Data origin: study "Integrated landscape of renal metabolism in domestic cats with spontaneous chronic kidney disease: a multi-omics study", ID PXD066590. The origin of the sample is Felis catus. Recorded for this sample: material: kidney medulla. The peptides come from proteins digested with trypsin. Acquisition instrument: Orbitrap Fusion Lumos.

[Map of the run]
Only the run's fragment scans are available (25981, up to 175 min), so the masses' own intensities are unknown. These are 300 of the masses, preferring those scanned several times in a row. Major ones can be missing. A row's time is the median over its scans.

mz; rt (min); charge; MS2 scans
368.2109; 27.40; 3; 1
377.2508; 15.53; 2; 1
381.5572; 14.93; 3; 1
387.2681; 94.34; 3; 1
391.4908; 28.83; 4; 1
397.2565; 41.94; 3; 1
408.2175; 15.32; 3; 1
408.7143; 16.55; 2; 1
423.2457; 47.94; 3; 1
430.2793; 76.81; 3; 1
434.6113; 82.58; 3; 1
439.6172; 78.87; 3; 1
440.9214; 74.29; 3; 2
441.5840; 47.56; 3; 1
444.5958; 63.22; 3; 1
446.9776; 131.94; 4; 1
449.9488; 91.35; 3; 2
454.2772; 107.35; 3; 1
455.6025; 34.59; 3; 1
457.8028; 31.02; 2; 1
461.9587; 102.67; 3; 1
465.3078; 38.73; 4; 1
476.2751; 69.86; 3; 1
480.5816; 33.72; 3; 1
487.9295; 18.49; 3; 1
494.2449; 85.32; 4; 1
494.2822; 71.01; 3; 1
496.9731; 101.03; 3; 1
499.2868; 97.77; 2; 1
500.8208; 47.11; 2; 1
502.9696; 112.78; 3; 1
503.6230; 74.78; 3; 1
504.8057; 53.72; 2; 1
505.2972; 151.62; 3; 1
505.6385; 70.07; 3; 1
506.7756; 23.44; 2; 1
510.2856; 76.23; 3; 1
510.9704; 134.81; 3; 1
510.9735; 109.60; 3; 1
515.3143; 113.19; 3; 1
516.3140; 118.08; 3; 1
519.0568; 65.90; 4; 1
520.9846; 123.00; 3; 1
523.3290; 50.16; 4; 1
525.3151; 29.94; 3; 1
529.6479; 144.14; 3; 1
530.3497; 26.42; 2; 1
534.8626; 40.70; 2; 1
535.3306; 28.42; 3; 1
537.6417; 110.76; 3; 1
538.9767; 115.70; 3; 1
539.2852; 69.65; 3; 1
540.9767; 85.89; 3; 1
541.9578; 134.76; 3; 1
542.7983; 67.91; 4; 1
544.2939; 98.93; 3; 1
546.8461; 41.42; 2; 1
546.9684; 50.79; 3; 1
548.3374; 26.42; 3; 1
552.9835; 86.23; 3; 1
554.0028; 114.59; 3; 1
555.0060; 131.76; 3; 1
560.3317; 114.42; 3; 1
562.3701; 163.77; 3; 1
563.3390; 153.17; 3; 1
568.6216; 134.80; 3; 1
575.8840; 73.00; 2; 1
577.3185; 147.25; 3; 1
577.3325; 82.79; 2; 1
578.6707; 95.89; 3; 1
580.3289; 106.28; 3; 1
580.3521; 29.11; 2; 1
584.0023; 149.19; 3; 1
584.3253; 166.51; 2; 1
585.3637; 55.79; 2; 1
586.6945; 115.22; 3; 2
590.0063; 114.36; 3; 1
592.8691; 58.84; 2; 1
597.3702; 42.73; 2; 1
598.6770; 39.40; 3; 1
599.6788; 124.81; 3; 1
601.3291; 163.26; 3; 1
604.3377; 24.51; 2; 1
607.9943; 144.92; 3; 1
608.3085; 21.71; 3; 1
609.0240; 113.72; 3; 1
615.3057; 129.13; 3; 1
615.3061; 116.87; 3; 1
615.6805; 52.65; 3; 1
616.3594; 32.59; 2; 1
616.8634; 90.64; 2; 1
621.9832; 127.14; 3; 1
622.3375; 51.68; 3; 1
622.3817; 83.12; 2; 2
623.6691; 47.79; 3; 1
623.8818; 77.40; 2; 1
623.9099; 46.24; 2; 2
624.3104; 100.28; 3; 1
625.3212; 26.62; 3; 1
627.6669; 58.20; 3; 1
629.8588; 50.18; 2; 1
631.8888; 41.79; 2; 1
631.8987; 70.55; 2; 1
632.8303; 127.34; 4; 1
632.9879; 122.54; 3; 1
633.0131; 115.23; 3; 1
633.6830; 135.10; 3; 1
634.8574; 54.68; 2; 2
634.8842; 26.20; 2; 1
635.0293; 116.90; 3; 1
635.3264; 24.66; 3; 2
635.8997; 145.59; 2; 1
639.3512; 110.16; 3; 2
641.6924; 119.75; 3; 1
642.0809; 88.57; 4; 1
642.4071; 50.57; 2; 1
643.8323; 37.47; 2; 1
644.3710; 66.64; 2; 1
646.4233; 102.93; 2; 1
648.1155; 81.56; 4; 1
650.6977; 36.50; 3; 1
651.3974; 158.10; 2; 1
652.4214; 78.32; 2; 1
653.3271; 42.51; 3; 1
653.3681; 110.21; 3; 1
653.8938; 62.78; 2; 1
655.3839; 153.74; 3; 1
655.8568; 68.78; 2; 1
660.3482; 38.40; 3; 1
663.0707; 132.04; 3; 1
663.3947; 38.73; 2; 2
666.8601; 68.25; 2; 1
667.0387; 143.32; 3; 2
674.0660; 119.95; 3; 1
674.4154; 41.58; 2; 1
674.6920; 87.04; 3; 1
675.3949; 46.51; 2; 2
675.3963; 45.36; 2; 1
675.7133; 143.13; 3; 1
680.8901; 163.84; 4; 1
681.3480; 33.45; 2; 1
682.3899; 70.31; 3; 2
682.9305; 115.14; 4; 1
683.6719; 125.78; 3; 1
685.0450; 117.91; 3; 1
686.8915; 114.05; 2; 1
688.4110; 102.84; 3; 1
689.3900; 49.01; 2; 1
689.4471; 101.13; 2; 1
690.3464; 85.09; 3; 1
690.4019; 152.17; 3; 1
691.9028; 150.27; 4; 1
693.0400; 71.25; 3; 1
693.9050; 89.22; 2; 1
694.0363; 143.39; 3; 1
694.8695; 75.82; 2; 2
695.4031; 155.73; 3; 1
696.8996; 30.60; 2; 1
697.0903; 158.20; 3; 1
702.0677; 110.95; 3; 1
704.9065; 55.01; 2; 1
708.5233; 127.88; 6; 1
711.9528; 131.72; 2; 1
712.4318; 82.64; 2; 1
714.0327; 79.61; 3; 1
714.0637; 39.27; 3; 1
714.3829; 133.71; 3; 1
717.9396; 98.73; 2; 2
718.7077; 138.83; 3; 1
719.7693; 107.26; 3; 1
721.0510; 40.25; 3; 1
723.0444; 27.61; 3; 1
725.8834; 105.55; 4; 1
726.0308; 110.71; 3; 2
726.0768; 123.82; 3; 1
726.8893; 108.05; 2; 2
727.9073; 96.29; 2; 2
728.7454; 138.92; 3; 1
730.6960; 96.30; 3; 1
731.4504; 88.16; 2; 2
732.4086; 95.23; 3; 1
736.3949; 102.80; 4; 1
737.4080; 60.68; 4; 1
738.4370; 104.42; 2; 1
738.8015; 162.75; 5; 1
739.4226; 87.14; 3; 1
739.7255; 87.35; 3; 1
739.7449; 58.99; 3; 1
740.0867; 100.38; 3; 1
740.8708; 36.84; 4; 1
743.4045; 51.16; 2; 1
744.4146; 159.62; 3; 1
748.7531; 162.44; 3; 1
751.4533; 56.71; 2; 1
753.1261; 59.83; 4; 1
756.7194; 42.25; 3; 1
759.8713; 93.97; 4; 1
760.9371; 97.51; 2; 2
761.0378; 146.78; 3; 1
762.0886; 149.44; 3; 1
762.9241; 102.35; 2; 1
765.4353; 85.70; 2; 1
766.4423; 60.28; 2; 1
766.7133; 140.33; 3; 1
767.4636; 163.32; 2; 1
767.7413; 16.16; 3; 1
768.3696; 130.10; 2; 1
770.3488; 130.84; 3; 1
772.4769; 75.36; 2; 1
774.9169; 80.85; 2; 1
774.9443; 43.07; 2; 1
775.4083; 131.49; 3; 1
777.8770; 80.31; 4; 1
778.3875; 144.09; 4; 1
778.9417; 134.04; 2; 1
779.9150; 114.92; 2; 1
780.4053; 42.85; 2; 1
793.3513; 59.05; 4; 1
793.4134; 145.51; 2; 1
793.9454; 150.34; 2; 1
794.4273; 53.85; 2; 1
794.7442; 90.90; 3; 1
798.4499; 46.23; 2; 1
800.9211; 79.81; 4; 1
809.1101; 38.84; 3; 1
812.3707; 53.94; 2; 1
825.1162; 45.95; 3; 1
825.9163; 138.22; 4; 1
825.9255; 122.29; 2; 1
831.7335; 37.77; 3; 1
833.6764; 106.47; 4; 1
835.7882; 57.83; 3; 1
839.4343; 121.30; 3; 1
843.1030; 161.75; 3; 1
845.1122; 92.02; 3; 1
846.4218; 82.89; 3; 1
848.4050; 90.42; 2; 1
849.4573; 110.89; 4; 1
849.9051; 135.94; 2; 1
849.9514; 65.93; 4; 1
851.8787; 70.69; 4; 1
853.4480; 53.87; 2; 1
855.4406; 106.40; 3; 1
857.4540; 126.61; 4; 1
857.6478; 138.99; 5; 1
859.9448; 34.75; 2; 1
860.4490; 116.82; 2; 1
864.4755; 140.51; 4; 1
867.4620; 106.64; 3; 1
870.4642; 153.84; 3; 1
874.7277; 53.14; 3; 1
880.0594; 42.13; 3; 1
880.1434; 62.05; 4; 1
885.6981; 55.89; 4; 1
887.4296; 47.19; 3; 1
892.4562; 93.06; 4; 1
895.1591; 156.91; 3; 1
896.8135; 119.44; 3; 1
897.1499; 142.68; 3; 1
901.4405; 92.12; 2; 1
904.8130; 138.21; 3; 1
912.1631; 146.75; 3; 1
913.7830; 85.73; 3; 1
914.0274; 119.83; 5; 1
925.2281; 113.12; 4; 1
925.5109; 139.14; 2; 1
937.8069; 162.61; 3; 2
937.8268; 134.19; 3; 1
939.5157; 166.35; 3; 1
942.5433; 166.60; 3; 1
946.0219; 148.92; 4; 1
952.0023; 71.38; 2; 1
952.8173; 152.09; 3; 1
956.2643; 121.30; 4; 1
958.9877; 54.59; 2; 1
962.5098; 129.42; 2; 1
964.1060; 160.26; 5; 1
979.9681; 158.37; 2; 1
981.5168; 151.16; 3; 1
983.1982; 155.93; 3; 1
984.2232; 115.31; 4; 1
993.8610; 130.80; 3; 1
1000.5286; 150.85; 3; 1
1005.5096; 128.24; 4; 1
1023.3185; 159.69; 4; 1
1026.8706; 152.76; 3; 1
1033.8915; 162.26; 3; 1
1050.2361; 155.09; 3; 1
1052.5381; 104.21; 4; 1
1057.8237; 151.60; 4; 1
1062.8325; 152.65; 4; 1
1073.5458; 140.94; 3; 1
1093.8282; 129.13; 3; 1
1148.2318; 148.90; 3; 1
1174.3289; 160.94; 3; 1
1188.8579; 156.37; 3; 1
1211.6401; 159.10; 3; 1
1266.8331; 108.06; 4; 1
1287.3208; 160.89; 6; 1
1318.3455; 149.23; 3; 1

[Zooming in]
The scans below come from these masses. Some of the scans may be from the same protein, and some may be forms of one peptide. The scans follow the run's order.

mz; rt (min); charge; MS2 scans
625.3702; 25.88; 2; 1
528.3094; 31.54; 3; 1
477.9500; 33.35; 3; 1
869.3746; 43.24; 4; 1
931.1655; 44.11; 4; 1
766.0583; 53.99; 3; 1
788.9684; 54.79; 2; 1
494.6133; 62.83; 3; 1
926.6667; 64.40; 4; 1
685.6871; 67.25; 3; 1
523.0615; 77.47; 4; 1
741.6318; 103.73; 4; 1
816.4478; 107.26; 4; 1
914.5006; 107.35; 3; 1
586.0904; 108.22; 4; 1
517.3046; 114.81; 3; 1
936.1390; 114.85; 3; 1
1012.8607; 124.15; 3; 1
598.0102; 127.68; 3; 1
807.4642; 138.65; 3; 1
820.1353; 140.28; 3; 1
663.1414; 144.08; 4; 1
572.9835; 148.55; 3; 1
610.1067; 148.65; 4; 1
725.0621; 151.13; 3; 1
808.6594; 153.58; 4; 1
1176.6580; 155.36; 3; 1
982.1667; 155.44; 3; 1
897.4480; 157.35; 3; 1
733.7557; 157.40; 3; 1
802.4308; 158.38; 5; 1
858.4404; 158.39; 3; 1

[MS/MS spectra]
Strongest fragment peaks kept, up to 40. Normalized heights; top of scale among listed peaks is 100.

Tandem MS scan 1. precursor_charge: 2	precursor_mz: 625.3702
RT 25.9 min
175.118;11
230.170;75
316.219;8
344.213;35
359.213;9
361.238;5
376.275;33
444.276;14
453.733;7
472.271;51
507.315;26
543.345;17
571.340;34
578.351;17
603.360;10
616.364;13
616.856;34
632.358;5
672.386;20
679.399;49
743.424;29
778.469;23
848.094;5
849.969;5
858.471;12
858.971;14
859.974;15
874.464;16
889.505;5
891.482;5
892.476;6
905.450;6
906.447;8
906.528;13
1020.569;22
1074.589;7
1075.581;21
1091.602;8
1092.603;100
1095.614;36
Candidates:
  (tmt)-NQVTAMK(tmt) [very strong, 99%]
Annotated peaks: intact tag = 230.170, a1 = 316.219, b1 = 344.213, y1 = 376.275, a2 = 444.276, b2 = 472.271, y2 = 507.315, a3 = 543.345, b3 = 571.340, y3 = 578.351, prec-H2O++ = 616.364, prec-NH3++ = 616.856, b4 = 672.386, y4 = 679.399, b5 = 743.424, y5 = 778.469, b6 = 874.464, y6-NH3 = 889.505, y6 = 906.528

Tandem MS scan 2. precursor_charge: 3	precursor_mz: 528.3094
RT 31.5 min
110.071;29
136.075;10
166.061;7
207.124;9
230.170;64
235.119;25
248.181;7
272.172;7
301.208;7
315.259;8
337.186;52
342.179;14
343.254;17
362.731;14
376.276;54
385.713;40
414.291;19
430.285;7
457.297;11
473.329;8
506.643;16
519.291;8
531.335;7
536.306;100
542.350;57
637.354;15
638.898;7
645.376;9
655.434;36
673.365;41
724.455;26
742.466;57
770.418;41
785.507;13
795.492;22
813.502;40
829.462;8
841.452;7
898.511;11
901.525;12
Candidates:
  (tmt)-IAQLSAPHC(cam)K(tmt) [very strong, 99%]
Annotated peaks: imm. H = 110.071, PH-CO internal = 207.124, intact tag = 230.170, PH internal = 235.119, a1 = 315.259, y3++ = 337.186, b1 = 343.254, y1 = 376.276, y4++ = 385.713, b2 = 414.291, y2 = 536.306, b3 = 542.350, b4 = 655.434, y3 = 673.365, b5-H2O = 724.455, b5 = 742.466, y4 = 770.418, a6 = 785.507, b6-H2O = 795.492, b6 = 813.502, y5 = 841.452

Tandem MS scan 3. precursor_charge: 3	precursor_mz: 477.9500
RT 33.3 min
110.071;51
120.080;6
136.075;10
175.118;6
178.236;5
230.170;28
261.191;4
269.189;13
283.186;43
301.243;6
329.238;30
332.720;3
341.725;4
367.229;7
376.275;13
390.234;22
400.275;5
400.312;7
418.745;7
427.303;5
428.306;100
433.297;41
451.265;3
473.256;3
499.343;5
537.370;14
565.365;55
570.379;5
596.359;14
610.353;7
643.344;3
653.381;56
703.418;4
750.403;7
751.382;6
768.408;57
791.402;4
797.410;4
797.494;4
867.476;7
Candidates:
  (tmt)-VVHVN(deam)GYGK(tmt) [very strong, 99%]
Annotated peaks: imm. H = 110.071, imm. Y = 136.075, intact tag = 230.170, b3++ = 283.186, a1 = 301.243, b1 = 329.238, b4++ = 332.720, y1 = 376.275, b5++ = 390.234, a2 = 400.312, b6++ = 418.745, b2 = 428.306, y2 = 433.297, a3 = 537.370, b3 = 565.365, y3 = 596.359, y4 = 653.381, y5-NH3 = 751.382, y5 = 768.408, y6 = 867.476

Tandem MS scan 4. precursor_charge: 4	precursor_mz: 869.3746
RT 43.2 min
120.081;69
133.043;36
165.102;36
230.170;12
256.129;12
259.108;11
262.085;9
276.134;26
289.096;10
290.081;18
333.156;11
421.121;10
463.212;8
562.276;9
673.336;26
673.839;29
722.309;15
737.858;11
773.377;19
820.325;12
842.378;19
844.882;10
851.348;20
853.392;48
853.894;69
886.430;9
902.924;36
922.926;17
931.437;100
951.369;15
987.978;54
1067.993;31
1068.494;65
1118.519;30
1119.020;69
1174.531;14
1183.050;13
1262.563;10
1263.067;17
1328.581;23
Candidates:
  FQGPTC(cam)EMC(cam)QTC(cam)LGVC(cam)AEHK(tmt)EC(cam)VQC(cam)R [very strong, 99%]
Annotated peaks: imm. F = 120.081, imm. C(cam) = 133.043, intact tag = 230.170, GPT internal = 256.129, b2-NH3 = 259.108, TC(cam) internal = 262.085, b2 = 276.134, C(cam)Q internal = 289.096, C(cam)E internal = 290.081, b3 = 333.156, C(cam)EM internal = 421.121, y3 = 463.212, y4 = 562.276, y8++ = 673.336, y8++ isotope = 673.839, y5 = 722.309, y9++ = 737.858, y10++ = 773.377, b7 = 820.325, y11-NH3++ = 844.882, y6 = 851.348, y11++ = 853.392, y11++ isotope = 853.894, y12++ = 902.924, y13-NH3++ = 922.926, y13++ = 931.437, b8 = 951.369, y14++ = 987.978, y15++ = 1067.993, y15++ isotope = 1068.494, y16++ = 1118.519, y16++ isotope = 1119.020, y18++ = 1262.563, y18++ isotope = 1263.067

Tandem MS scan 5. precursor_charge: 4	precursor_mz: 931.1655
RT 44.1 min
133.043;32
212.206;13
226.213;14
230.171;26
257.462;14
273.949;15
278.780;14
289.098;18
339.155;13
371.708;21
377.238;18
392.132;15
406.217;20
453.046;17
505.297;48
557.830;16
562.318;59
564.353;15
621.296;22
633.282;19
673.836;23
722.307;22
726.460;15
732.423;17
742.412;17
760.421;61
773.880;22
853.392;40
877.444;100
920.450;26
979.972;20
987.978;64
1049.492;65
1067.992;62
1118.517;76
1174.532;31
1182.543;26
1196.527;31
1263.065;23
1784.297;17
Candidates:
  (tmt)-FQGPTC(cam)EM(ox)C(cam)QTC(cam)LGVC(cam)AEHK(tmt)EC(cam)VQC(cam)R picked at isotope +2 [very strong, 99%]
Annotated peaks: imm. C(cam) = 133.043, intact tag = 230.171, C(cam)Q internal = 289.098, b1 = 377.238, b2 = 505.297, b3 = 562.318, y13+++ = 621.296, y5 = 722.307, a5 = 732.423, b5-H2O = 742.412, b5 = 760.421, y11++ = 853.392, b6 = 920.450, y14++ = 987.978, b7 = 1049.492, y15++ = 1067.992, y16++ = 1118.517, y17++ = 1182.543, b8 = 1196.527

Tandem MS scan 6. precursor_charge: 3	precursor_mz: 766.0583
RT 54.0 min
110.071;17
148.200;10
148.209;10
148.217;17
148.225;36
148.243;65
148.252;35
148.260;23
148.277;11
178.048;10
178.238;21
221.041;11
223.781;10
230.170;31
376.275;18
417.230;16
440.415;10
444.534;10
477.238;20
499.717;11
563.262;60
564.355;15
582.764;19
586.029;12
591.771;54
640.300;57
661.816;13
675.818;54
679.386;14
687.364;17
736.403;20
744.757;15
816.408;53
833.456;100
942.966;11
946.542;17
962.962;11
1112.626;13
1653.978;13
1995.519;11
Candidates:
  (tmt)-AWEAEHGDGPALPGDTSK(tmt) [very strong, 99%]
Annotated peaks: imm. H = 110.071, intact tag = 230.170, y1 = 376.275, y6++ = 417.230, b6++ = 477.238, b8++ = 563.262, y3 = 564.355, b9-H2O++ = 582.764, b9++ = 591.771, b10++ = 640.300, b11++ = 675.818, y4 = 679.386, b4 = 687.364, y5 = 736.403, b5 = 816.408, y6 = 833.456, y7 = 946.542

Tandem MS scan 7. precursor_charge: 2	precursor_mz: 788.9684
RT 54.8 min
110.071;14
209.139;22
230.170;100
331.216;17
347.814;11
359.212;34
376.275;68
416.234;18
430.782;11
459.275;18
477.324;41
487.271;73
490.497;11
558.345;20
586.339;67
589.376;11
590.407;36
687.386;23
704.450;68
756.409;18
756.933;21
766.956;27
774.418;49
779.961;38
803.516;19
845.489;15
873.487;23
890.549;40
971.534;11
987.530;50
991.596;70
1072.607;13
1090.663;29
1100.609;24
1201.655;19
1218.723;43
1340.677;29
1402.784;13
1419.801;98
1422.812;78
Candidates:
  (tmt)-EGAVTSVNLTK(tmt) [very strong, 99%]
Annotated peaks: intact tag = 230.170, a1 = 331.216, b1 = 359.212, y1 = 376.275, b2 = 416.234, a3 = 459.275, y2 = 477.324, b3 = 487.271, a4 = 558.345, b4 = 586.339, y3 = 590.407, b5 = 687.386, y4 = 704.450, b6-H2O = 756.409, b6 = 774.418, prec-H2O++ = 779.961, y5 = 803.516, a7 = 845.489, b7 = 873.487, y6 = 890.549, b8 = 987.530, y7 = 991.596, y8 = 1090.663, b9 = 1100.609, b10 = 1201.655, y10 = 1218.723

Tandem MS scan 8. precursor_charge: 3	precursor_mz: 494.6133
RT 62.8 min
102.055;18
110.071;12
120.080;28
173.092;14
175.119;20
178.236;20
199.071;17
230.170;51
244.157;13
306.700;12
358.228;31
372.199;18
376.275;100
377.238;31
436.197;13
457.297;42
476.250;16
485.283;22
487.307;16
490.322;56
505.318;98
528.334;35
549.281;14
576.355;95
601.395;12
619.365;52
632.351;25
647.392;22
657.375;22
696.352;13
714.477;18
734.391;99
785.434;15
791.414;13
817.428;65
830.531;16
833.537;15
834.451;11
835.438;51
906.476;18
Candidates:
  (tmt)-FIEDTAAEK(tmt) [very strong, 99%]
Annotated peaks: imm. E = 102.055, imm. F = 120.080, TA internal = 173.092, intact tag = 230.170, y2-H2O++ = 244.157, y1 = 376.275, b1 = 377.238, y2-H2O = 487.307, b2 = 490.322, y2 = 505.318, y3 = 576.355, b3 = 619.365, y4 = 647.392, b4 = 734.391, b5-H2O = 817.428, b5 = 835.438, b6 = 906.476

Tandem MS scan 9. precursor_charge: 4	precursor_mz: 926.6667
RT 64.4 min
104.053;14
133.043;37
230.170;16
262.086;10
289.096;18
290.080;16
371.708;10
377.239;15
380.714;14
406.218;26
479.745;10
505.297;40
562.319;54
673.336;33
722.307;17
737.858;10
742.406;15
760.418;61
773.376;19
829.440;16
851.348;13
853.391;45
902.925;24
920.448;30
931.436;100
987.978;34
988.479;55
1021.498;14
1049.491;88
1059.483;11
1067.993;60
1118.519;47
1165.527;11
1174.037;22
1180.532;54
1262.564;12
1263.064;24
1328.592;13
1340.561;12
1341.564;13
Against scan 4, this peptide measures about 229.17 Da heavier. Shared peaks include that scan's y10++, y11++, y12++, y13++, y14++, y15++, y16++ and y18++. Shifted by that mass: that scan's b2 to 505.297, b3 to 562.319, b7 to 1049.491, b8 to 1180.532.
Candidates:
  (tmt)-FQGPTC(cam)EMC(cam)QTC(cam)LGVC(cam)AEHK(tmt)EC(cam)VQC(cam)R [very strong, 99%]
Annotated peaks: imm. M = 104.053, imm. C(cam) = 133.043, intact tag = 230.170, TC(cam) internal = 262.086, C(cam)Q internal = 289.096, C(cam)E internal = 290.080, b1 = 377.239, b2 = 505.297, b3 = 562.319, y8++ = 673.336, y5 = 722.307, y9++ = 737.858, b5-H2O = 742.406, b5 = 760.418, y10++ = 773.376, y6 = 851.348, y11++ = 853.391, y12++ = 902.925, b6 = 920.448, y13++ = 931.436, y14++ = 987.978, y14++ isotope = 988.479, a7 = 1021.498, b7 = 1049.491, y15-NH3++ = 1059.483, y15++ = 1067.993, y16++ = 1118.519, y17-NH3++ = 1174.037, b8 = 1180.532, y18++ = 1262.564, y18++ isotope = 1263.064, b9 = 1340.561, b9 isotope = 1341.564

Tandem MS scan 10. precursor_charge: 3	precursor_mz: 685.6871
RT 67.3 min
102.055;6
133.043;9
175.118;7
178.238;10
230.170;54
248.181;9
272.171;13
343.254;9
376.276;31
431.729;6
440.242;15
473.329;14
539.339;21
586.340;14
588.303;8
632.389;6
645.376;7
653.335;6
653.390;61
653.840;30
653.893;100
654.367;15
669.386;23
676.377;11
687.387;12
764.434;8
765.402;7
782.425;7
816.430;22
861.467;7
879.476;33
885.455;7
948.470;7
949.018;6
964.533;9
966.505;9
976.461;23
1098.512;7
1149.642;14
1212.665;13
Candidates:
  (tmt)-EVGATEC(cam)ISPQDYK(tmt) [very strong, 99%]
Annotated peaks: imm. E = 102.055, imm. C(cam) = 133.043, intact tag = 230.170, y1 = 376.276, y5-NH3++ = 431.729, y5++ = 440.242, y2 = 539.339, b4 = 586.340, y3 = 654.367, b5 = 687.387, y4-NH3 = 765.402, y4 = 782.425, b6 = 816.430, y5-H2O = 861.467, y5 = 879.476, a7 = 948.470, y6 = 966.505, b7 = 976.461

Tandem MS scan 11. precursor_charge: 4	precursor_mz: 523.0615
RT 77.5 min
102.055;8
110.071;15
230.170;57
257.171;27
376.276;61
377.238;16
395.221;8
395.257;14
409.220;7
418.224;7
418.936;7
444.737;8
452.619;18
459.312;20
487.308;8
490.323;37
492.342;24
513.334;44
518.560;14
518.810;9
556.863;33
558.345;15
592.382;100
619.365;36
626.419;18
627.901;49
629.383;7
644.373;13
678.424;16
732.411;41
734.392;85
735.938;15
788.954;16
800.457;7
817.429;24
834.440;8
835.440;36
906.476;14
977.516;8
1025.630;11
Compared with scan 8, this peptide measures about 607.40 Da heavier. Recurring here: scan 8's b1, b2, b3, b4, b5, b6 and y1.
Candidates:
  (tmt)-FIEDTAAEK(tmt)LHK(tmt) [very strong, 99%]
Annotated peaks: imm. E = 102.055, imm. H = 110.071, intact tag = 230.170, y2++ = 257.171, y1 = 376.276, b1 = 377.238, y6+++ = 395.257, y7+++ = 418.936, y8+++ = 452.619, EK(tmt)-CO internal = 459.312, EK(tmt) internal = 487.308, b2 = 490.323, y4++ = 492.342, y2 = 513.334, prec-H2O++++ = 518.560, prec-NH3++++ = 518.810, y5++ = 556.863, AEK(tmt) internal = 558.345, y6++ = 592.382, b3 = 619.365, y3 = 626.419, y7++ = 627.901, AAEK(tmt) internal = 629.383, y8++ = 678.424, b9++ = 732.411, b4 = 734.392, y9++ = 735.938, b10++ = 788.954, y10++ = 800.457, b5-H2O = 817.429, b5 = 835.440, b6 = 906.476, b7 = 977.516

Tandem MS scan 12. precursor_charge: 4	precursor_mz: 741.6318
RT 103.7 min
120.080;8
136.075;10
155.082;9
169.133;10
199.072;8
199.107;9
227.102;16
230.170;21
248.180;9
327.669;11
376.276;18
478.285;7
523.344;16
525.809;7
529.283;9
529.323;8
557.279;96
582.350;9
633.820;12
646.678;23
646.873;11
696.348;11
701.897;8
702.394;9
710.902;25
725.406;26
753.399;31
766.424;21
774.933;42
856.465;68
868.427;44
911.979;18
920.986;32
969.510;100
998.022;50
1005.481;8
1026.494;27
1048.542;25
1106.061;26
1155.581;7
Candidates:
  RQASGGPVDTGPEYQQELERELFK(tmt) [very strong, 99%]
Annotated peaks: imm. F = 120.080, imm. Y = 136.075, GP internal = 155.082, PE-CO internal = 199.107, PE internal = 227.102, intact tag = 230.170, b7++ = 327.669, y1 = 376.276, y2 = 523.344, y6++ = 525.809, a6 = 529.283, b6 = 557.279, y7++ = 582.350, y13+++ = 646.678, y8++ = 646.873, y9-H2O++ = 701.897, y9-NH3++ = 702.394, y9++ = 710.902, a8 = 725.406, b8 = 753.399, y10-NH3++ = 766.424, y10++ = 774.933, y11++ = 856.465, b9 = 868.427, y12-H2O++ = 911.979, y12++ = 920.986, y13++ = 969.510, y14++ = 998.022, b11 = 1026.494, y15++ = 1048.542, y16++ = 1106.061

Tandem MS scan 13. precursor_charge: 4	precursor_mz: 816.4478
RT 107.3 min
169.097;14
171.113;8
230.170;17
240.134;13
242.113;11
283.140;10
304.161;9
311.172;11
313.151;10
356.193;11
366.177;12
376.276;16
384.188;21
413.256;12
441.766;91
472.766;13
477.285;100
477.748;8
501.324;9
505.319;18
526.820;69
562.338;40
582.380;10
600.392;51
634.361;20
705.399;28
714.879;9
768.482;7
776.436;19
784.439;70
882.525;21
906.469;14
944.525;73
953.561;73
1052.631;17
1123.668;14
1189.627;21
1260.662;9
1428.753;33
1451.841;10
Candidates:
  (tmt)-LASVPAGGAVAVSAAPGSAAPAAGSTPAAAEEK(tmt) [very strong, 99%]
Annotated peaks: PA internal = 169.097, AV internal = 171.113, intact tag = 230.170, AAP internal = 240.134, PGS internal = 242.113, PAGG internal = 283.140, AAPA internal = 311.172, APGS internal = 313.151, y1 = 376.276, PGSAA internal = 384.188, y7++ = 472.766, b3 = 501.324, y2 = 505.319, b4-H2O = 582.380, b4 = 600.392, y3 = 634.361, y4 = 705.399, y13++ = 714.879, b6 = 768.482, y5 = 776.436, b8 = 882.525, y18++ = 906.469, y7 = 944.525, b9 = 953.561, b10 = 1052.631, b11 = 1123.668, y10 = 1189.627, y11 = 1260.662, y13 = 1428.753, b15 = 1451.841

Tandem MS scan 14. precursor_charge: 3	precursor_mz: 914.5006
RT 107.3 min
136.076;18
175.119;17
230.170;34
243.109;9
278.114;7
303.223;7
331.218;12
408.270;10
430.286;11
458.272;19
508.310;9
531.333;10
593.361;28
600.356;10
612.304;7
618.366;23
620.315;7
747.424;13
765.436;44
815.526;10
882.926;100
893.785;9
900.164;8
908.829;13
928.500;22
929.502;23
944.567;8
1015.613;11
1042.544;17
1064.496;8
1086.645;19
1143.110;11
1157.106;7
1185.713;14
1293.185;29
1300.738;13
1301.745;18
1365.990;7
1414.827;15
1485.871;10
Candidates:
  (tmt)-TVTSFYNQSAIDVAAEK(tmt)PSVR [very strong, 99%]
Annotated peaks: imm. Y = 136.076, y1 = 175.119, intact tag = 230.170, NQ internal = 243.109, YN internal = 278.114, a1 = 303.223, b1 = 331.218, y5++ = 408.270, b2 = 430.286, y4 = 458.272, y7++ = 508.310, b3 = 531.333, y9++ = 593.361, b4-H2O = 600.356, b4 = 618.366, b5-H2O = 747.424, b5 = 765.436, y5 = 815.526, prec-NH3+++ = 908.829, b6 = 928.500, b6 isotope = 929.502, y6 = 944.567, y7 = 1015.613, b7 = 1042.544, y8 = 1086.645, y9 = 1185.713, y10 = 1300.738, y10 isotope = 1301.745

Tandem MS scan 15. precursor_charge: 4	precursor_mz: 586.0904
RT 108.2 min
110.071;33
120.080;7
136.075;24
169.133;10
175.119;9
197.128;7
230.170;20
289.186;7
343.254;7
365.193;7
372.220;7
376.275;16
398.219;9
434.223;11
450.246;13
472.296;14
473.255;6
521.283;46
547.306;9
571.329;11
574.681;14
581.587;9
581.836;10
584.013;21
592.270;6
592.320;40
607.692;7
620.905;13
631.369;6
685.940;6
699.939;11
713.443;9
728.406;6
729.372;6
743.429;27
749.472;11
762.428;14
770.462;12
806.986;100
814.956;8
Candidates:
  (tmt)-LELQGIK(tmt)GTVDHAAAFGR [very strong, 99%]
Annotated peaks: imm. H = 110.071, imm. F = 120.080, y1 = 175.119, intact tag = 230.170, b1 = 343.254, y7++ = 365.193, y4 = 450.246, b2 = 472.296, y5 = 521.283, prec-H2O++++ = 581.587, prec-NH3++++ = 581.836, b12+++ = 584.013, y6 = 592.320, b13+++ = 607.692, b7++ = 620.905, b14+++ = 631.369, b9++ = 699.939, b4 = 713.443, y7 = 729.372, b10++ = 749.472, b5 = 770.462, b11++ = 806.986, y14++ = 814.956

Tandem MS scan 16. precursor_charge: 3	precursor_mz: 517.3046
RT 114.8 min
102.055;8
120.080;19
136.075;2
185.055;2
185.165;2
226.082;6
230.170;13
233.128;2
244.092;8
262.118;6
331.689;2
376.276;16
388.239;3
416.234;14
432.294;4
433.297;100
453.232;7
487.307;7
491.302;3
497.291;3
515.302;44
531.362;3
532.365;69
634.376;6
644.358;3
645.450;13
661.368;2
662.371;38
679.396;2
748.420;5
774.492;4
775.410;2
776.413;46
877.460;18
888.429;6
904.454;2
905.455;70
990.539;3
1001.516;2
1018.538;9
Candidates:
  (tmt)-GEVFNELVGK(tmt) [very strong, 99%]
Annotated peaks: imm. E = 102.055, imm. F = 120.080, NE-H2O internal = 226.082, intact tag = 230.170, NE internal = 244.092, FN internal = 262.118, y1 = 376.276, a2 = 388.239, b2 = 416.234, y2 = 433.297, a3 = 487.307, b3-H2O = 497.291, b3 = 515.302, y3 = 532.365, a4 = 634.376, b4-H2O = 644.358, y4 = 645.450, b4 = 662.371, a5 = 748.420, y5 = 774.492, b5 = 776.413, a6 = 877.460, b6-NH3 = 888.429, b6 = 905.455, a7 = 990.539, b7-NH3 = 1001.516, b7 = 1018.538

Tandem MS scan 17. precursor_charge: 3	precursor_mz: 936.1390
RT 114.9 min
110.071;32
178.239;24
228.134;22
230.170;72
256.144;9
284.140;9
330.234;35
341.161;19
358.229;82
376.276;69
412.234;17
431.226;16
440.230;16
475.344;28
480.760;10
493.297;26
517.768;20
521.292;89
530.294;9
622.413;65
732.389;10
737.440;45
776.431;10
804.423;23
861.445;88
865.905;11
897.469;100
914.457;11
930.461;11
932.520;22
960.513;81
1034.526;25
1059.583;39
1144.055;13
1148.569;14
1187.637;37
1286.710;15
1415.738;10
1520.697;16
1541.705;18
Candidates:
  (tmt)-QYPWGVVQVENENHC(cam)DFVK(tmt) [very strong, 99%]
Annotated peaks: imm. H = 110.071, VQ internal = 228.134, intact tag = 230.170, PW-CO internal = 256.144, PW internal = 284.140, a1 = 330.234, PWG internal = 341.161, b1 = 358.229, y1 = 376.276, y5-H2O++ = 440.230, y2 = 475.344, a2 = 493.297, y6++ = 517.768, b2 = 521.292, y3 = 622.413, y4 = 737.440, a4 = 776.431, b4 = 804.423, b5 = 861.445, y12-NH3++ = 865.905, y5 = 897.469, prec-NH3+++ = 930.461, a6 = 932.520, b6 = 960.513, y6 = 1034.526, b7 = 1059.583, y7 = 1148.569, b8 = 1187.637, b9 = 1286.710, y10 = 1520.697

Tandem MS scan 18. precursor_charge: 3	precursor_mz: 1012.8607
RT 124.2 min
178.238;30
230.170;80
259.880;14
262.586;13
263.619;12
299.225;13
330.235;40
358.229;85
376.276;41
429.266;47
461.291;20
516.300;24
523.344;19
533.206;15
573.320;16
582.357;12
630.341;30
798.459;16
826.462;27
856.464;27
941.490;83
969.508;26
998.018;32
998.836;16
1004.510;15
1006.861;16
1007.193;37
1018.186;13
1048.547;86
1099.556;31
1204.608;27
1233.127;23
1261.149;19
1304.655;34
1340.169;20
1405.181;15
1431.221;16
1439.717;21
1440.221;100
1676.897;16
Relative to scan 12, the neutral mass is about 73.06 Da heavier. Recurring here: scan 12's y1, y2, y7++, y11++, y13++, y14++ and y15++. Shifted by that mass: scan 12's b6 to 630.341 (b5 here), b8 to 826.462 (b7 here), b9 to 941.490 (b8 here), b11 to 1099.556 (b10 here).
Candidates:
  (tmt)-QASGGPVDTGPEYQQELERELFK(tmt) [very strong, 99%]
Annotated peaks: intact tag = 230.170, a1 = 330.235, b1 = 358.229, y1 = 376.276, b2 = 429.266, y5++ = 461.291, b3 = 516.300, y2 = 523.344, b4 = 573.320, y7++ = 582.357, b5 = 630.341, b7 = 826.462, y11++ = 856.464, b8 = 941.490, y13++ = 969.508, y14++ = 998.018, prec-H2O+++ = 1006.861, prec-NH3+++ = 1007.193, y15++ = 1048.547, b10 = 1099.556, y20++ = 1261.149, y21++ = 1304.655, y22++ = 1340.169

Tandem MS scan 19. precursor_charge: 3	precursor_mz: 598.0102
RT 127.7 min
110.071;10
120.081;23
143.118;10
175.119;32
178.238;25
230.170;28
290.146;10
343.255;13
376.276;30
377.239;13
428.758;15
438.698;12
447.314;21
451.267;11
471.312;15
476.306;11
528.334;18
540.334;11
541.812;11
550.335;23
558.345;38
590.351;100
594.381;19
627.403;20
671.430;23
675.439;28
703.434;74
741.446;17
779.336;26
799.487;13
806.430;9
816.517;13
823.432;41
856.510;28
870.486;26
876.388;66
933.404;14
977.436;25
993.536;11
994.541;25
Candidates:
  (tmt)-LQSLQGIGTDVYLR [very strong, 99%]
Annotated peaks: y1 = 175.119, intact tag = 230.170, b1 = 343.255, y3 = 451.267, b2 = 471.312, b3-H2O = 540.334, y4 = 550.335, b3 = 558.345, b4 = 671.430, b5 = 799.487, y7 = 823.432, b6 = 856.510, y9 = 993.536

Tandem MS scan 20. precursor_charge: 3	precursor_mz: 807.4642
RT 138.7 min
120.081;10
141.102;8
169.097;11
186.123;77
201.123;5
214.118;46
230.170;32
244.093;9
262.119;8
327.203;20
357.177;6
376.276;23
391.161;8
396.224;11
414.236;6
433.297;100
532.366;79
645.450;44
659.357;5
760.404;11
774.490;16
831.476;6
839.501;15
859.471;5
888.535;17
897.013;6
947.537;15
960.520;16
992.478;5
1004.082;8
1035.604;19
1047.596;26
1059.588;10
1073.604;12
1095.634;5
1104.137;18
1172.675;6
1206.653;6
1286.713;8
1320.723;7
Against scan 16, this peptide measures about 870.48 Da heavier. The peaks in common include that scan's y1, y2, y3, y4 and y5. Moved by the same mass: that scan's b2 to 1286.713 (b10 here).
Candidates:
  NVLSLTDK(tmt)GEVFNELVGK(tmt) [very strong, 99%]
Annotated peaks: imm. F = 120.081, a2 = 186.123, LS internal = 201.123, b2 = 214.118, intact tag = 230.170, NE internal = 244.093, FN internal = 262.119, b3 = 327.203, NEL internal = 357.177, y1 = 376.276, FNE internal = 391.161, b4-H2O = 396.224, b4 = 414.236, y2 = 433.297, y3 = 532.366, y4 = 645.450, DK(tmt)GE internal = 659.357, y5 = 774.490, y11++ = 839.501, y6 = 888.535, y12++ = 897.013, y13++ = 947.537, y14++ = 1004.082, y7 = 1035.604, y15++ = 1047.596, y16-NH3++ = 1095.634, y16++ = 1104.137, b10 = 1286.713

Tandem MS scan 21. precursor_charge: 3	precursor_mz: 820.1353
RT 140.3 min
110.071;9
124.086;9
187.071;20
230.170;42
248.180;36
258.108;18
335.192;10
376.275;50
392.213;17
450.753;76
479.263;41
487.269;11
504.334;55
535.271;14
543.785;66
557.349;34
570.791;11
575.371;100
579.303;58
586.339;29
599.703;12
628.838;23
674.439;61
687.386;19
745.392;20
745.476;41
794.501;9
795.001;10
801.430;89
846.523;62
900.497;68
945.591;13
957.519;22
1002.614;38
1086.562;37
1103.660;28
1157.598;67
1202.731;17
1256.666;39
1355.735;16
Candidates:
  (tmt)-EQVTNVGEAVVTGVTAVAQK(tmt) [very strong, 99%]
Annotated peaks: GE internal = 187.071, intact tag = 230.170, GEA internal = 258.108, y1 = 376.275, b2 = 487.269, y2 = 504.334, y3 = 575.371, b3 = 586.339, y4 = 674.439, b4 = 687.386, y5 = 745.476, b5 = 801.430, y6 = 846.523, b6 = 900.497, y7 = 945.591, b7 = 957.519, y8 = 1002.614, b8 = 1086.562, y9 = 1103.660, b9 = 1157.598, y10 = 1202.731, b10 = 1256.666, b11 = 1355.735

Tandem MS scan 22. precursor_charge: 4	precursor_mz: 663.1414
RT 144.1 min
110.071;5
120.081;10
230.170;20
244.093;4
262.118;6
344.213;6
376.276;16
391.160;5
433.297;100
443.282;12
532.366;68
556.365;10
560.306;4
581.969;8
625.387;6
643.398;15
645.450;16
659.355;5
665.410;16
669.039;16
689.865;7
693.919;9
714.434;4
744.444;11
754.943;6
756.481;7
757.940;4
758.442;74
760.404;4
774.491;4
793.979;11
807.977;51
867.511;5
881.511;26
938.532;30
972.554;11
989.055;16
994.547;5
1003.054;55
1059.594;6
Against scan 20, this peptide measures about 229.17 Da heavier. The peaks in common include that scan's y1, y2, y3, y4 and y5. Moved by the same mass: scan 20's b2 to 443.282, b3 to 556.365, b4 to 643.398.
Candidates:
  (tmt)-NVLSLTDK(tmt)GEVFNELVGK(tmt) [very strong, 99%]
Annotated peaks: imm. F = 120.081, intact tag = 230.170, NE internal = 244.093, FN internal = 262.118, b1 = 344.213, y1 = 376.276, FNE internal = 391.160, y2 = 433.297, b2 = 443.282, y3 = 532.366, b3 = 556.365, b4-H2O = 625.387, b4 = 643.398, y4 = 645.450, DK(tmt)GE internal = 659.355, b8++ = 665.410, b9++ = 693.919, b5 = 756.481, b10++ = 758.442, y5 = 774.491, b11++ = 807.977, b12++ = 881.511, b13++ = 938.532, b7 = 972.554, b14-NH3++ = 994.547, b14++ = 1003.054, b15++ = 1059.594

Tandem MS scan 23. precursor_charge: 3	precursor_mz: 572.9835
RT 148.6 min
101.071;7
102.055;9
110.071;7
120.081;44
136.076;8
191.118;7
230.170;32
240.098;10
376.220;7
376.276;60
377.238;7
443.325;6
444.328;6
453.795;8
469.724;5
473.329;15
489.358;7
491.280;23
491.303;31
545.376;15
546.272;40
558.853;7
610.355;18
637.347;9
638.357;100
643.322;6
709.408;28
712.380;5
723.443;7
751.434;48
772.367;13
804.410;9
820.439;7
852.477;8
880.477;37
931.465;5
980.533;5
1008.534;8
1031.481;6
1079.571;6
Candidates:
  (tmt)-FNFLEQAFDK(tmt) [very strong, 99%]
Annotated peaks: imm. Q = 101.071, imm. E = 102.055, imm. F = 120.081, intact tag = 230.170, y1 = 376.276, b1 = 377.238, b2 = 491.280, y2 = 491.303, a3 = 610.355, y4 = 709.408, a4 = 723.443, b4 = 751.434, y5-NH3 = 820.439, a5 = 852.477, b5 = 880.477, a6 = 980.533, b6 = 1008.534, b7 = 1079.571

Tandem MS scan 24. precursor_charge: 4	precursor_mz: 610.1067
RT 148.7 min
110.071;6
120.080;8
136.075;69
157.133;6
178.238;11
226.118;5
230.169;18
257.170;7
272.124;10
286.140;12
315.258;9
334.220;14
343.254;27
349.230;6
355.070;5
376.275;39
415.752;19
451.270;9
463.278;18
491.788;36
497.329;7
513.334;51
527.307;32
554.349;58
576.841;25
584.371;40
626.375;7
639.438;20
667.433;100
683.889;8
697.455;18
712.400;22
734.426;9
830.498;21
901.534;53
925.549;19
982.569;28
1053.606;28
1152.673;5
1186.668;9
Candidates:
  (tmt)-IPNIYAIGDVVAGPMLAHK(tmt) [very strong, 99%]
Annotated peaks: imm. H = 110.071, imm. Y = 136.075, AGP internal = 226.118, intact tag = 230.169, y2++ = 257.170, GDV internal = 272.124, IGD internal = 286.140, a1 = 315.258, b1 = 343.254, y4++ = 349.230, y1 = 376.275, y6++ = 463.278, y7++ = 491.788, y2 = 513.334, y8++ = 527.307, b3 = 554.349, y9++ = 576.841, y3 = 584.371, y10++ = 626.375, a4 = 639.438, b4 = 667.433, y11++ = 683.889, y4 = 697.455, y12++ = 712.400, b5 = 830.498, b6 = 901.534, y6 = 925.549, y7 = 982.569, y8 = 1053.606, y9 = 1152.673, b9 = 1186.668

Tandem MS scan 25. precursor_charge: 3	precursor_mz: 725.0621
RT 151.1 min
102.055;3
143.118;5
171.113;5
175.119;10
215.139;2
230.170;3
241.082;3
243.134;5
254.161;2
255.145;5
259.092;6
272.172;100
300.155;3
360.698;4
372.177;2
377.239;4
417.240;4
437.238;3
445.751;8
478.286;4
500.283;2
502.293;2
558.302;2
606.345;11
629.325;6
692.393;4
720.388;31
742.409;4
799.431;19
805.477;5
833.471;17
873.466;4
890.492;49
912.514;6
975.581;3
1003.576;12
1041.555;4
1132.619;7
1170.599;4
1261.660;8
Candidates:
  (tmt)-FTQNLGLEELGIELDPR [very strong, 99%]
Annotated peaks: imm. E = 102.055, LG-CO internal = 143.118, LG internal = 171.113, y1 = 175.119, LE-CO internal = 215.139, intact tag = 230.170, EE-H2O internal = 241.082, LE internal = 243.134, y2-H2O = 254.161, y2-NH3 = 255.145, EE internal = 259.092, y2 = 272.172, GLE internal = 300.155, LEE internal = 372.177, b1 = 377.239, b2 = 478.286, y4 = 500.283, b3 = 606.345, y5 = 629.325, a4 = 692.393, b4 = 720.388, y6 = 742.409, y7 = 799.431, a5 = 805.477, b5 = 833.471, b6-NH3 = 873.466, b6 = 890.492, y8 = 912.514, a7 = 975.581, b7 = 1003.576, y9 = 1041.555, b8 = 1132.619, y10 = 1170.599, b9 = 1261.660

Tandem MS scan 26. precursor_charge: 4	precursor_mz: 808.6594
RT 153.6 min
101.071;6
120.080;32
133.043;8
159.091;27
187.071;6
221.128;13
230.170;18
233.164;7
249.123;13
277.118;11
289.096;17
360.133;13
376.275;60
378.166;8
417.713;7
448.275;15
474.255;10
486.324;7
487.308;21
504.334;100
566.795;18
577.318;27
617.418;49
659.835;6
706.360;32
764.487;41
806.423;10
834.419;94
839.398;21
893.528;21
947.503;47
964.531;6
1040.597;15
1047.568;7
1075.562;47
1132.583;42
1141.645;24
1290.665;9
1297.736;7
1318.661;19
Candidates:
  (tmt)-AFEEQLQGWC(cam)QAAGEGVTFEFIQK(tmt) [very strong, 99%]
Annotated peaks: imm. Q = 101.071, imm. F = 120.080, imm. C(cam) = 133.043, imm. W = 159.091, GE internal = 187.071, TF-CO internal = 221.128, intact tag = 230.170, TF internal = 249.123, FE internal = 277.118, C(cam)Q internal = 289.096, C(cam)QA internal = 360.133, y1 = 376.275, TFE internal = 378.166, b2 = 448.275, y2-H2O = 486.324, y2-NH3 = 487.308, y2 = 504.334, b3 = 577.318, y3 = 617.418, b4 = 706.360, y4 = 764.487, a5 = 806.423, b5 = 834.419, y5 = 893.528, b6 = 947.503, y6 = 1040.597, a7 = 1047.568, b7 = 1075.562, b8 = 1132.583, y7 = 1141.645, a9 = 1290.665, y9 = 1297.736, b9 = 1318.661

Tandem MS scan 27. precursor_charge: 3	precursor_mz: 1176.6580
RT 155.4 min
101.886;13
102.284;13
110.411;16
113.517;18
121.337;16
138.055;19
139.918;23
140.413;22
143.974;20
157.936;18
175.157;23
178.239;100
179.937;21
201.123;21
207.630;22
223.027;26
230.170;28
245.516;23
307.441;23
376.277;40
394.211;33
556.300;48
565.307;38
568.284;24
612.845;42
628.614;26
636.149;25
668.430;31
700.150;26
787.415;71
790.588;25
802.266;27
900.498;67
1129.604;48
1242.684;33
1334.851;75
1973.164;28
Candidates:
  (tmt)-LSENNIQTIFAVTEEFQPVYK(tmt)ELK(tmt) [strong, 90%]
Annotated peaks: intact tag = 230.170, y1 = 376.277, b5 = 787.415, b6 = 900.498, b8 = 1129.604, b9 = 1242.684, y7 = 1334.851

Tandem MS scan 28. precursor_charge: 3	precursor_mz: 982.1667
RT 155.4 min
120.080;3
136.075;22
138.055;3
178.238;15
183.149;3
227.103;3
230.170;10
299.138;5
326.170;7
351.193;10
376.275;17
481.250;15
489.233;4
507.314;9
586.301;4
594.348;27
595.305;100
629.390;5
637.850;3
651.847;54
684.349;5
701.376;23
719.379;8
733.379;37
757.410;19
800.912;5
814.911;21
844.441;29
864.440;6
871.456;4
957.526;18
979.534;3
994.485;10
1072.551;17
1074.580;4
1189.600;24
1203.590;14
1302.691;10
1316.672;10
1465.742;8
Candidates:
  (tmt)-RAEDYPIDLYYLMDLSYSMK(tmt) [very strong, 99%]
Annotated peaks: imm. Y = 136.075, intact tag = 230.170, PID internal = 326.170, b4++ = 351.193, y1 = 376.275, b6++ = 481.250, DYPI internal = 489.233, y2 = 507.314, b8-H2O++ = 586.301, y3 = 594.348, b8++ = 595.305, b9++ = 651.847, b4-NH3 = 684.349, b4 = 701.376, b10++ = 733.379, y4 = 757.410, b11++ = 814.911, y5 = 844.441, b5 = 864.440, b12++ = 871.456, y6 = 957.526, b14++ = 994.485, y7 = 1072.551, b7 = 1074.580, b8 = 1189.600, y8 = 1203.590, b9 = 1302.691, y9 = 1316.672, b10 = 1465.742

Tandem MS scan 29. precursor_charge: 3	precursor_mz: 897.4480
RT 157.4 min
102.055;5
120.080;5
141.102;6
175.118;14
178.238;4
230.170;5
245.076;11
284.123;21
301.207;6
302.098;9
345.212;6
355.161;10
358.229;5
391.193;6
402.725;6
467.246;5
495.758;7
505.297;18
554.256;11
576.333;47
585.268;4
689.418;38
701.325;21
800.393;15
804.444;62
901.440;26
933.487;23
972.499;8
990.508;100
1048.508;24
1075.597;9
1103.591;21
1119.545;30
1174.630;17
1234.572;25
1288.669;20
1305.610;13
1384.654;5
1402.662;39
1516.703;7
Candidates:
  (tmt)-AGFALDEGLANPADAFTVFYSER [very strong, 99%]
Annotated peaks: imm. E = 102.055, imm. F = 120.080, y1 = 175.118, intact tag = 230.170, DE internal = 245.076, PAD internal = 284.123, b1 = 301.207, DEG internal = 302.098, PADA internal = 355.161, b2 = 358.229, y3 = 391.193, b3 = 505.297, y4 = 554.256, b4 = 576.333, b5 = 689.418, y5 = 701.325, y6 = 800.393, b6 = 804.444, y7 = 901.440, b7 = 933.487, b8-H2O = 972.499, b8 = 990.508, y8 = 1048.508, a9 = 1075.597, b9 = 1103.591, y9 = 1119.545, b10 = 1174.630, y10 = 1234.572, b11 = 1288.669, y11 = 1305.610, y12-H2O = 1384.654, y12 = 1402.662, y13 = 1516.703

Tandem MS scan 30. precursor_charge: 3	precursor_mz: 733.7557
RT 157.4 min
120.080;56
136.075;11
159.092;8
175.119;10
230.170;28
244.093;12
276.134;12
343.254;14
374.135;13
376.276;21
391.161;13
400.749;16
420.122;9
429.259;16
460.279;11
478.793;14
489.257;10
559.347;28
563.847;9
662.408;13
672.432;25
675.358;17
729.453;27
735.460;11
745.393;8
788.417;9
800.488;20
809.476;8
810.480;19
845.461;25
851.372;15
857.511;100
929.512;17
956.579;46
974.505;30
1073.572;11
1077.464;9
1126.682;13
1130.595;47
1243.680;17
Candidates:
  (tmt)-MVVIGAGVIGVELGSVWQR [very strong, 99%]
Annotated peaks: imm. W = 159.092, y1 = 175.119, intact tag = 230.170, b2 = 460.279, y3 = 489.257, b3 = 559.347, b4 = 672.432, y5 = 675.358, b5 = 729.453, b6 = 800.488, y7 = 845.461, b7 = 857.511, b8 = 956.579, y8 = 974.505, y9 = 1073.572, b10 = 1126.682, y10 = 1130.595, y11 = 1243.680

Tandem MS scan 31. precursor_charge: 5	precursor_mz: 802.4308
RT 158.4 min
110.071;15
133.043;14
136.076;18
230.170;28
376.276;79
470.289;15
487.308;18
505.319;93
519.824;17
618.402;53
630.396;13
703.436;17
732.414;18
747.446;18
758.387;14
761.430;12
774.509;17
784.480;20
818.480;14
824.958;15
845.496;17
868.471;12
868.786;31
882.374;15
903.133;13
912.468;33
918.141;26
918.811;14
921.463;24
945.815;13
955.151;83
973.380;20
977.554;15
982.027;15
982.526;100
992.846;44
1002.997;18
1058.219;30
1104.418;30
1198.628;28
Candidates:
  (tmt)-YLPELMAEK(tmt)DSLDPSFTHAMQLLTAEIEK(tmt) [very strong, 99%]
Annotated peaks: imm. H = 110.071, imm. Y = 136.076, intact tag = 230.170, y1 = 376.276, y2-H2O = 487.308, y2 = 505.319, y3 = 618.402, b4 = 732.414, y4 = 747.446, y5 = 818.480, b10++ = 824.958, b5 = 845.496, b11++ = 868.471, b19+++ = 868.786, b20+++ = 912.468, b21+++ = 955.151, b13++ = 982.526, b22+++ = 992.846, b17++ = 1198.628

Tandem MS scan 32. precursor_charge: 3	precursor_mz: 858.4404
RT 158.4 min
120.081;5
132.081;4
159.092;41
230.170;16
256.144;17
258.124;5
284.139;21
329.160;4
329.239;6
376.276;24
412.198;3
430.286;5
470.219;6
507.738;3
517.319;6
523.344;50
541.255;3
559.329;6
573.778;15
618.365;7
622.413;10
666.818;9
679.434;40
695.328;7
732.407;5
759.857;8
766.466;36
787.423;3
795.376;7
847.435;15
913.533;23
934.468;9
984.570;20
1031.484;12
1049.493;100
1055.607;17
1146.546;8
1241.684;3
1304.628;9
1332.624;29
Candidates:
  (tmt)-VTSTNDSDPWWAAFSGVFK(tmt) [very strong, 99%]
Annotated peaks: imm. F = 120.081, imm. W = 159.092, intact tag = 230.170, PW-CO internal = 256.144, WA internal = 258.124, PW internal = 284.139, WAA internal = 329.160, b1 = 329.239, y1 = 376.276, b2 = 430.286, PWW internal = 470.219, b3 = 517.319, y2 = 523.344, PWWA internal = 541.255, b4 = 618.365, y3 = 622.413, y4 = 679.434, b5 = 732.407, y5 = 766.466, b6 = 847.435, y6 = 913.533, b7 = 934.468, y7 = 984.570, b8-H2O = 1031.484, b8 = 1049.493, y8 = 1055.607, b9 = 1146.546, y9 = 1241.684, a10 = 1304.628, b10 = 1332.624

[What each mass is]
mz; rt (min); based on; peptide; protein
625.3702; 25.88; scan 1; (tmt)-NQVTAMK(tmt); DLD
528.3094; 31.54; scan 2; (tmt)-IAQLSAPHC(cam)K(tmt); ALDH8A1
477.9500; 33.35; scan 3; (tmt)-VVHVN(deam)GYGK(tmt); DLD
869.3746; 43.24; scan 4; FQGPTC(cam)EMC(cam)QTC(cam)LGVC(cam)AEHK(tmt)EC(cam)VQC(cam)R; ITGB1
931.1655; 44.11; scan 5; (tmt)-FQGPTC(cam)EM(ox)C(cam)QTC(cam)LGVC(cam)AEHK(tmt)EC(cam)VQC(cam)R picked at isotope +2; ITGB1
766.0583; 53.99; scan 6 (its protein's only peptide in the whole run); (tmt)-AWEAEHGDGPALPGDTSK(tmt); PLIN5 (rests on one peptide)
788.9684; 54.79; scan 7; (tmt)-EGAVTSVNLTK(tmt); GFUS
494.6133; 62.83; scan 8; (tmt)-FIEDTAAEK(tmt); GFUS
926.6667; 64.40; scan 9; (tmt)-FQGPTC(cam)EMC(cam)QTC(cam)LGVC(cam)AEHK(tmt)EC(cam)VQC(cam)R; ITGB1
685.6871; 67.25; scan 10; (tmt)-EVGATEC(cam)ISPQDYK(tmt); ADH1C
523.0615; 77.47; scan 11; (tmt)-FIEDTAAEK(tmt)LHK(tmt); GFUS
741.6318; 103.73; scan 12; RQASGGPVDTGPEYQQELERELFK(tmt); ATP5PF
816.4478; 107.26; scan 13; (tmt)-LASVPAGGAVAVSAAPGSAAPAAGSTPAAAEEK(tmt); RPLP2
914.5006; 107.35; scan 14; (tmt)-TVTSFYNQSAIDVAAEK(tmt)PSVR; BCKDK
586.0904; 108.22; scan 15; (tmt)-LELQGIK(tmt)GTVDHAAAFGR; CALB2
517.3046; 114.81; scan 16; (tmt)-GEVFNELVGK(tmt); ITGB1
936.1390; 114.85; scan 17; (tmt)-QYPWGVVQVENENHC(cam)DFVK(tmt); SEPTIN11
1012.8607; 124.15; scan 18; (tmt)-QASGGPVDTGPEYQQELERELFK(tmt); ATP5PF
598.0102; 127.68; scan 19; (tmt)-LQSLQGIGTDVYLR; BCKDK
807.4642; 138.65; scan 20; NVLSLTDK(tmt)GEVFNELVGK(tmt); ITGB1
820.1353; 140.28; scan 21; (tmt)-EQVTNVGEAVVTGVTAVAQK(tmt); SNCA
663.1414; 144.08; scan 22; (tmt)-NVLSLTDK(tmt)GEVFNELVGK(tmt); ITGB1
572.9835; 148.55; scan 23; (tmt)-FNFLEQAFDK(tmt); KCTD12
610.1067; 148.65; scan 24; (tmt)-IPNIYAIGDVVAGPMLAHK(tmt); DLD
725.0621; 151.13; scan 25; (tmt)-FTQNLGLEELGIELDPR; DLD
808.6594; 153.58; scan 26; (tmt)-AFEEQLQGWC(cam)QAAGEGVTFEFIQK(tmt); GFUS
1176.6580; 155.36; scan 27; (tmt)-LSENNIQTIFAVTEEFQPVYK(tmt)ELK(tmt); ITGB1
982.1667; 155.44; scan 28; (tmt)-RAEDYPIDLYYLMDLSYSMK(tmt); ITGB1
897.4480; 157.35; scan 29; (tmt)-AGFALDEGLANPADAFTVFYSER; GFUS
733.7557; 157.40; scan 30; (tmt)-MVVIGAGVIGVELGSVWQR; DLD
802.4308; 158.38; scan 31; (tmt)-YLPELMAEK(tmt)DSLDPSFTHAMQLLTAEIEK(tmt); KHDRBS1
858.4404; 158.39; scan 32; (tmt)-VTSTNDSDPWWAAFSGVFK(tmt); GFUS

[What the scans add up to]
- Scans 1, 3, 24, 25 and 30: 5 peptides of Dihydrolipoyl dehydrogenase (DLD, A0ABI7X6D9). These scans cover residues 147-155, 160-166, 216-234, 318-334 and 347-365 of its 509 residues.
- Scans 4, 5, 9, 16, 20, 22, 27 and 28: 5 peptides of Integrin beta-1 (ITGB1, P53713). These scans cover residues 137-156, 221-238, 326-349 and 625-650 of its 798 residues.
- Scans 7, 8, 11, 26, 29 and 32: 6 peptides of N-acyl-aliphatic-L-amino acid amidohydrolase (GFUS, A0ABI8A0W7). These scans cover residues 219-241, 260-271, 295-305, 335-358 and 364-382 of its 458 residues.
- Scans 12 and 18: 2 peptides of ATP synthase peripheral stalk subunit F6, mitochondrial (ATP5PF, A0ABI7YEX0). These scans cover residues 67-90 of its 121 residues.
- Scans 14 and 19: 2 peptides of Protein-serine/threonine kinase (BCKDK, A0ABI7XQ68). These scans cover residues 49-69 and 386-399 of its 412 residues.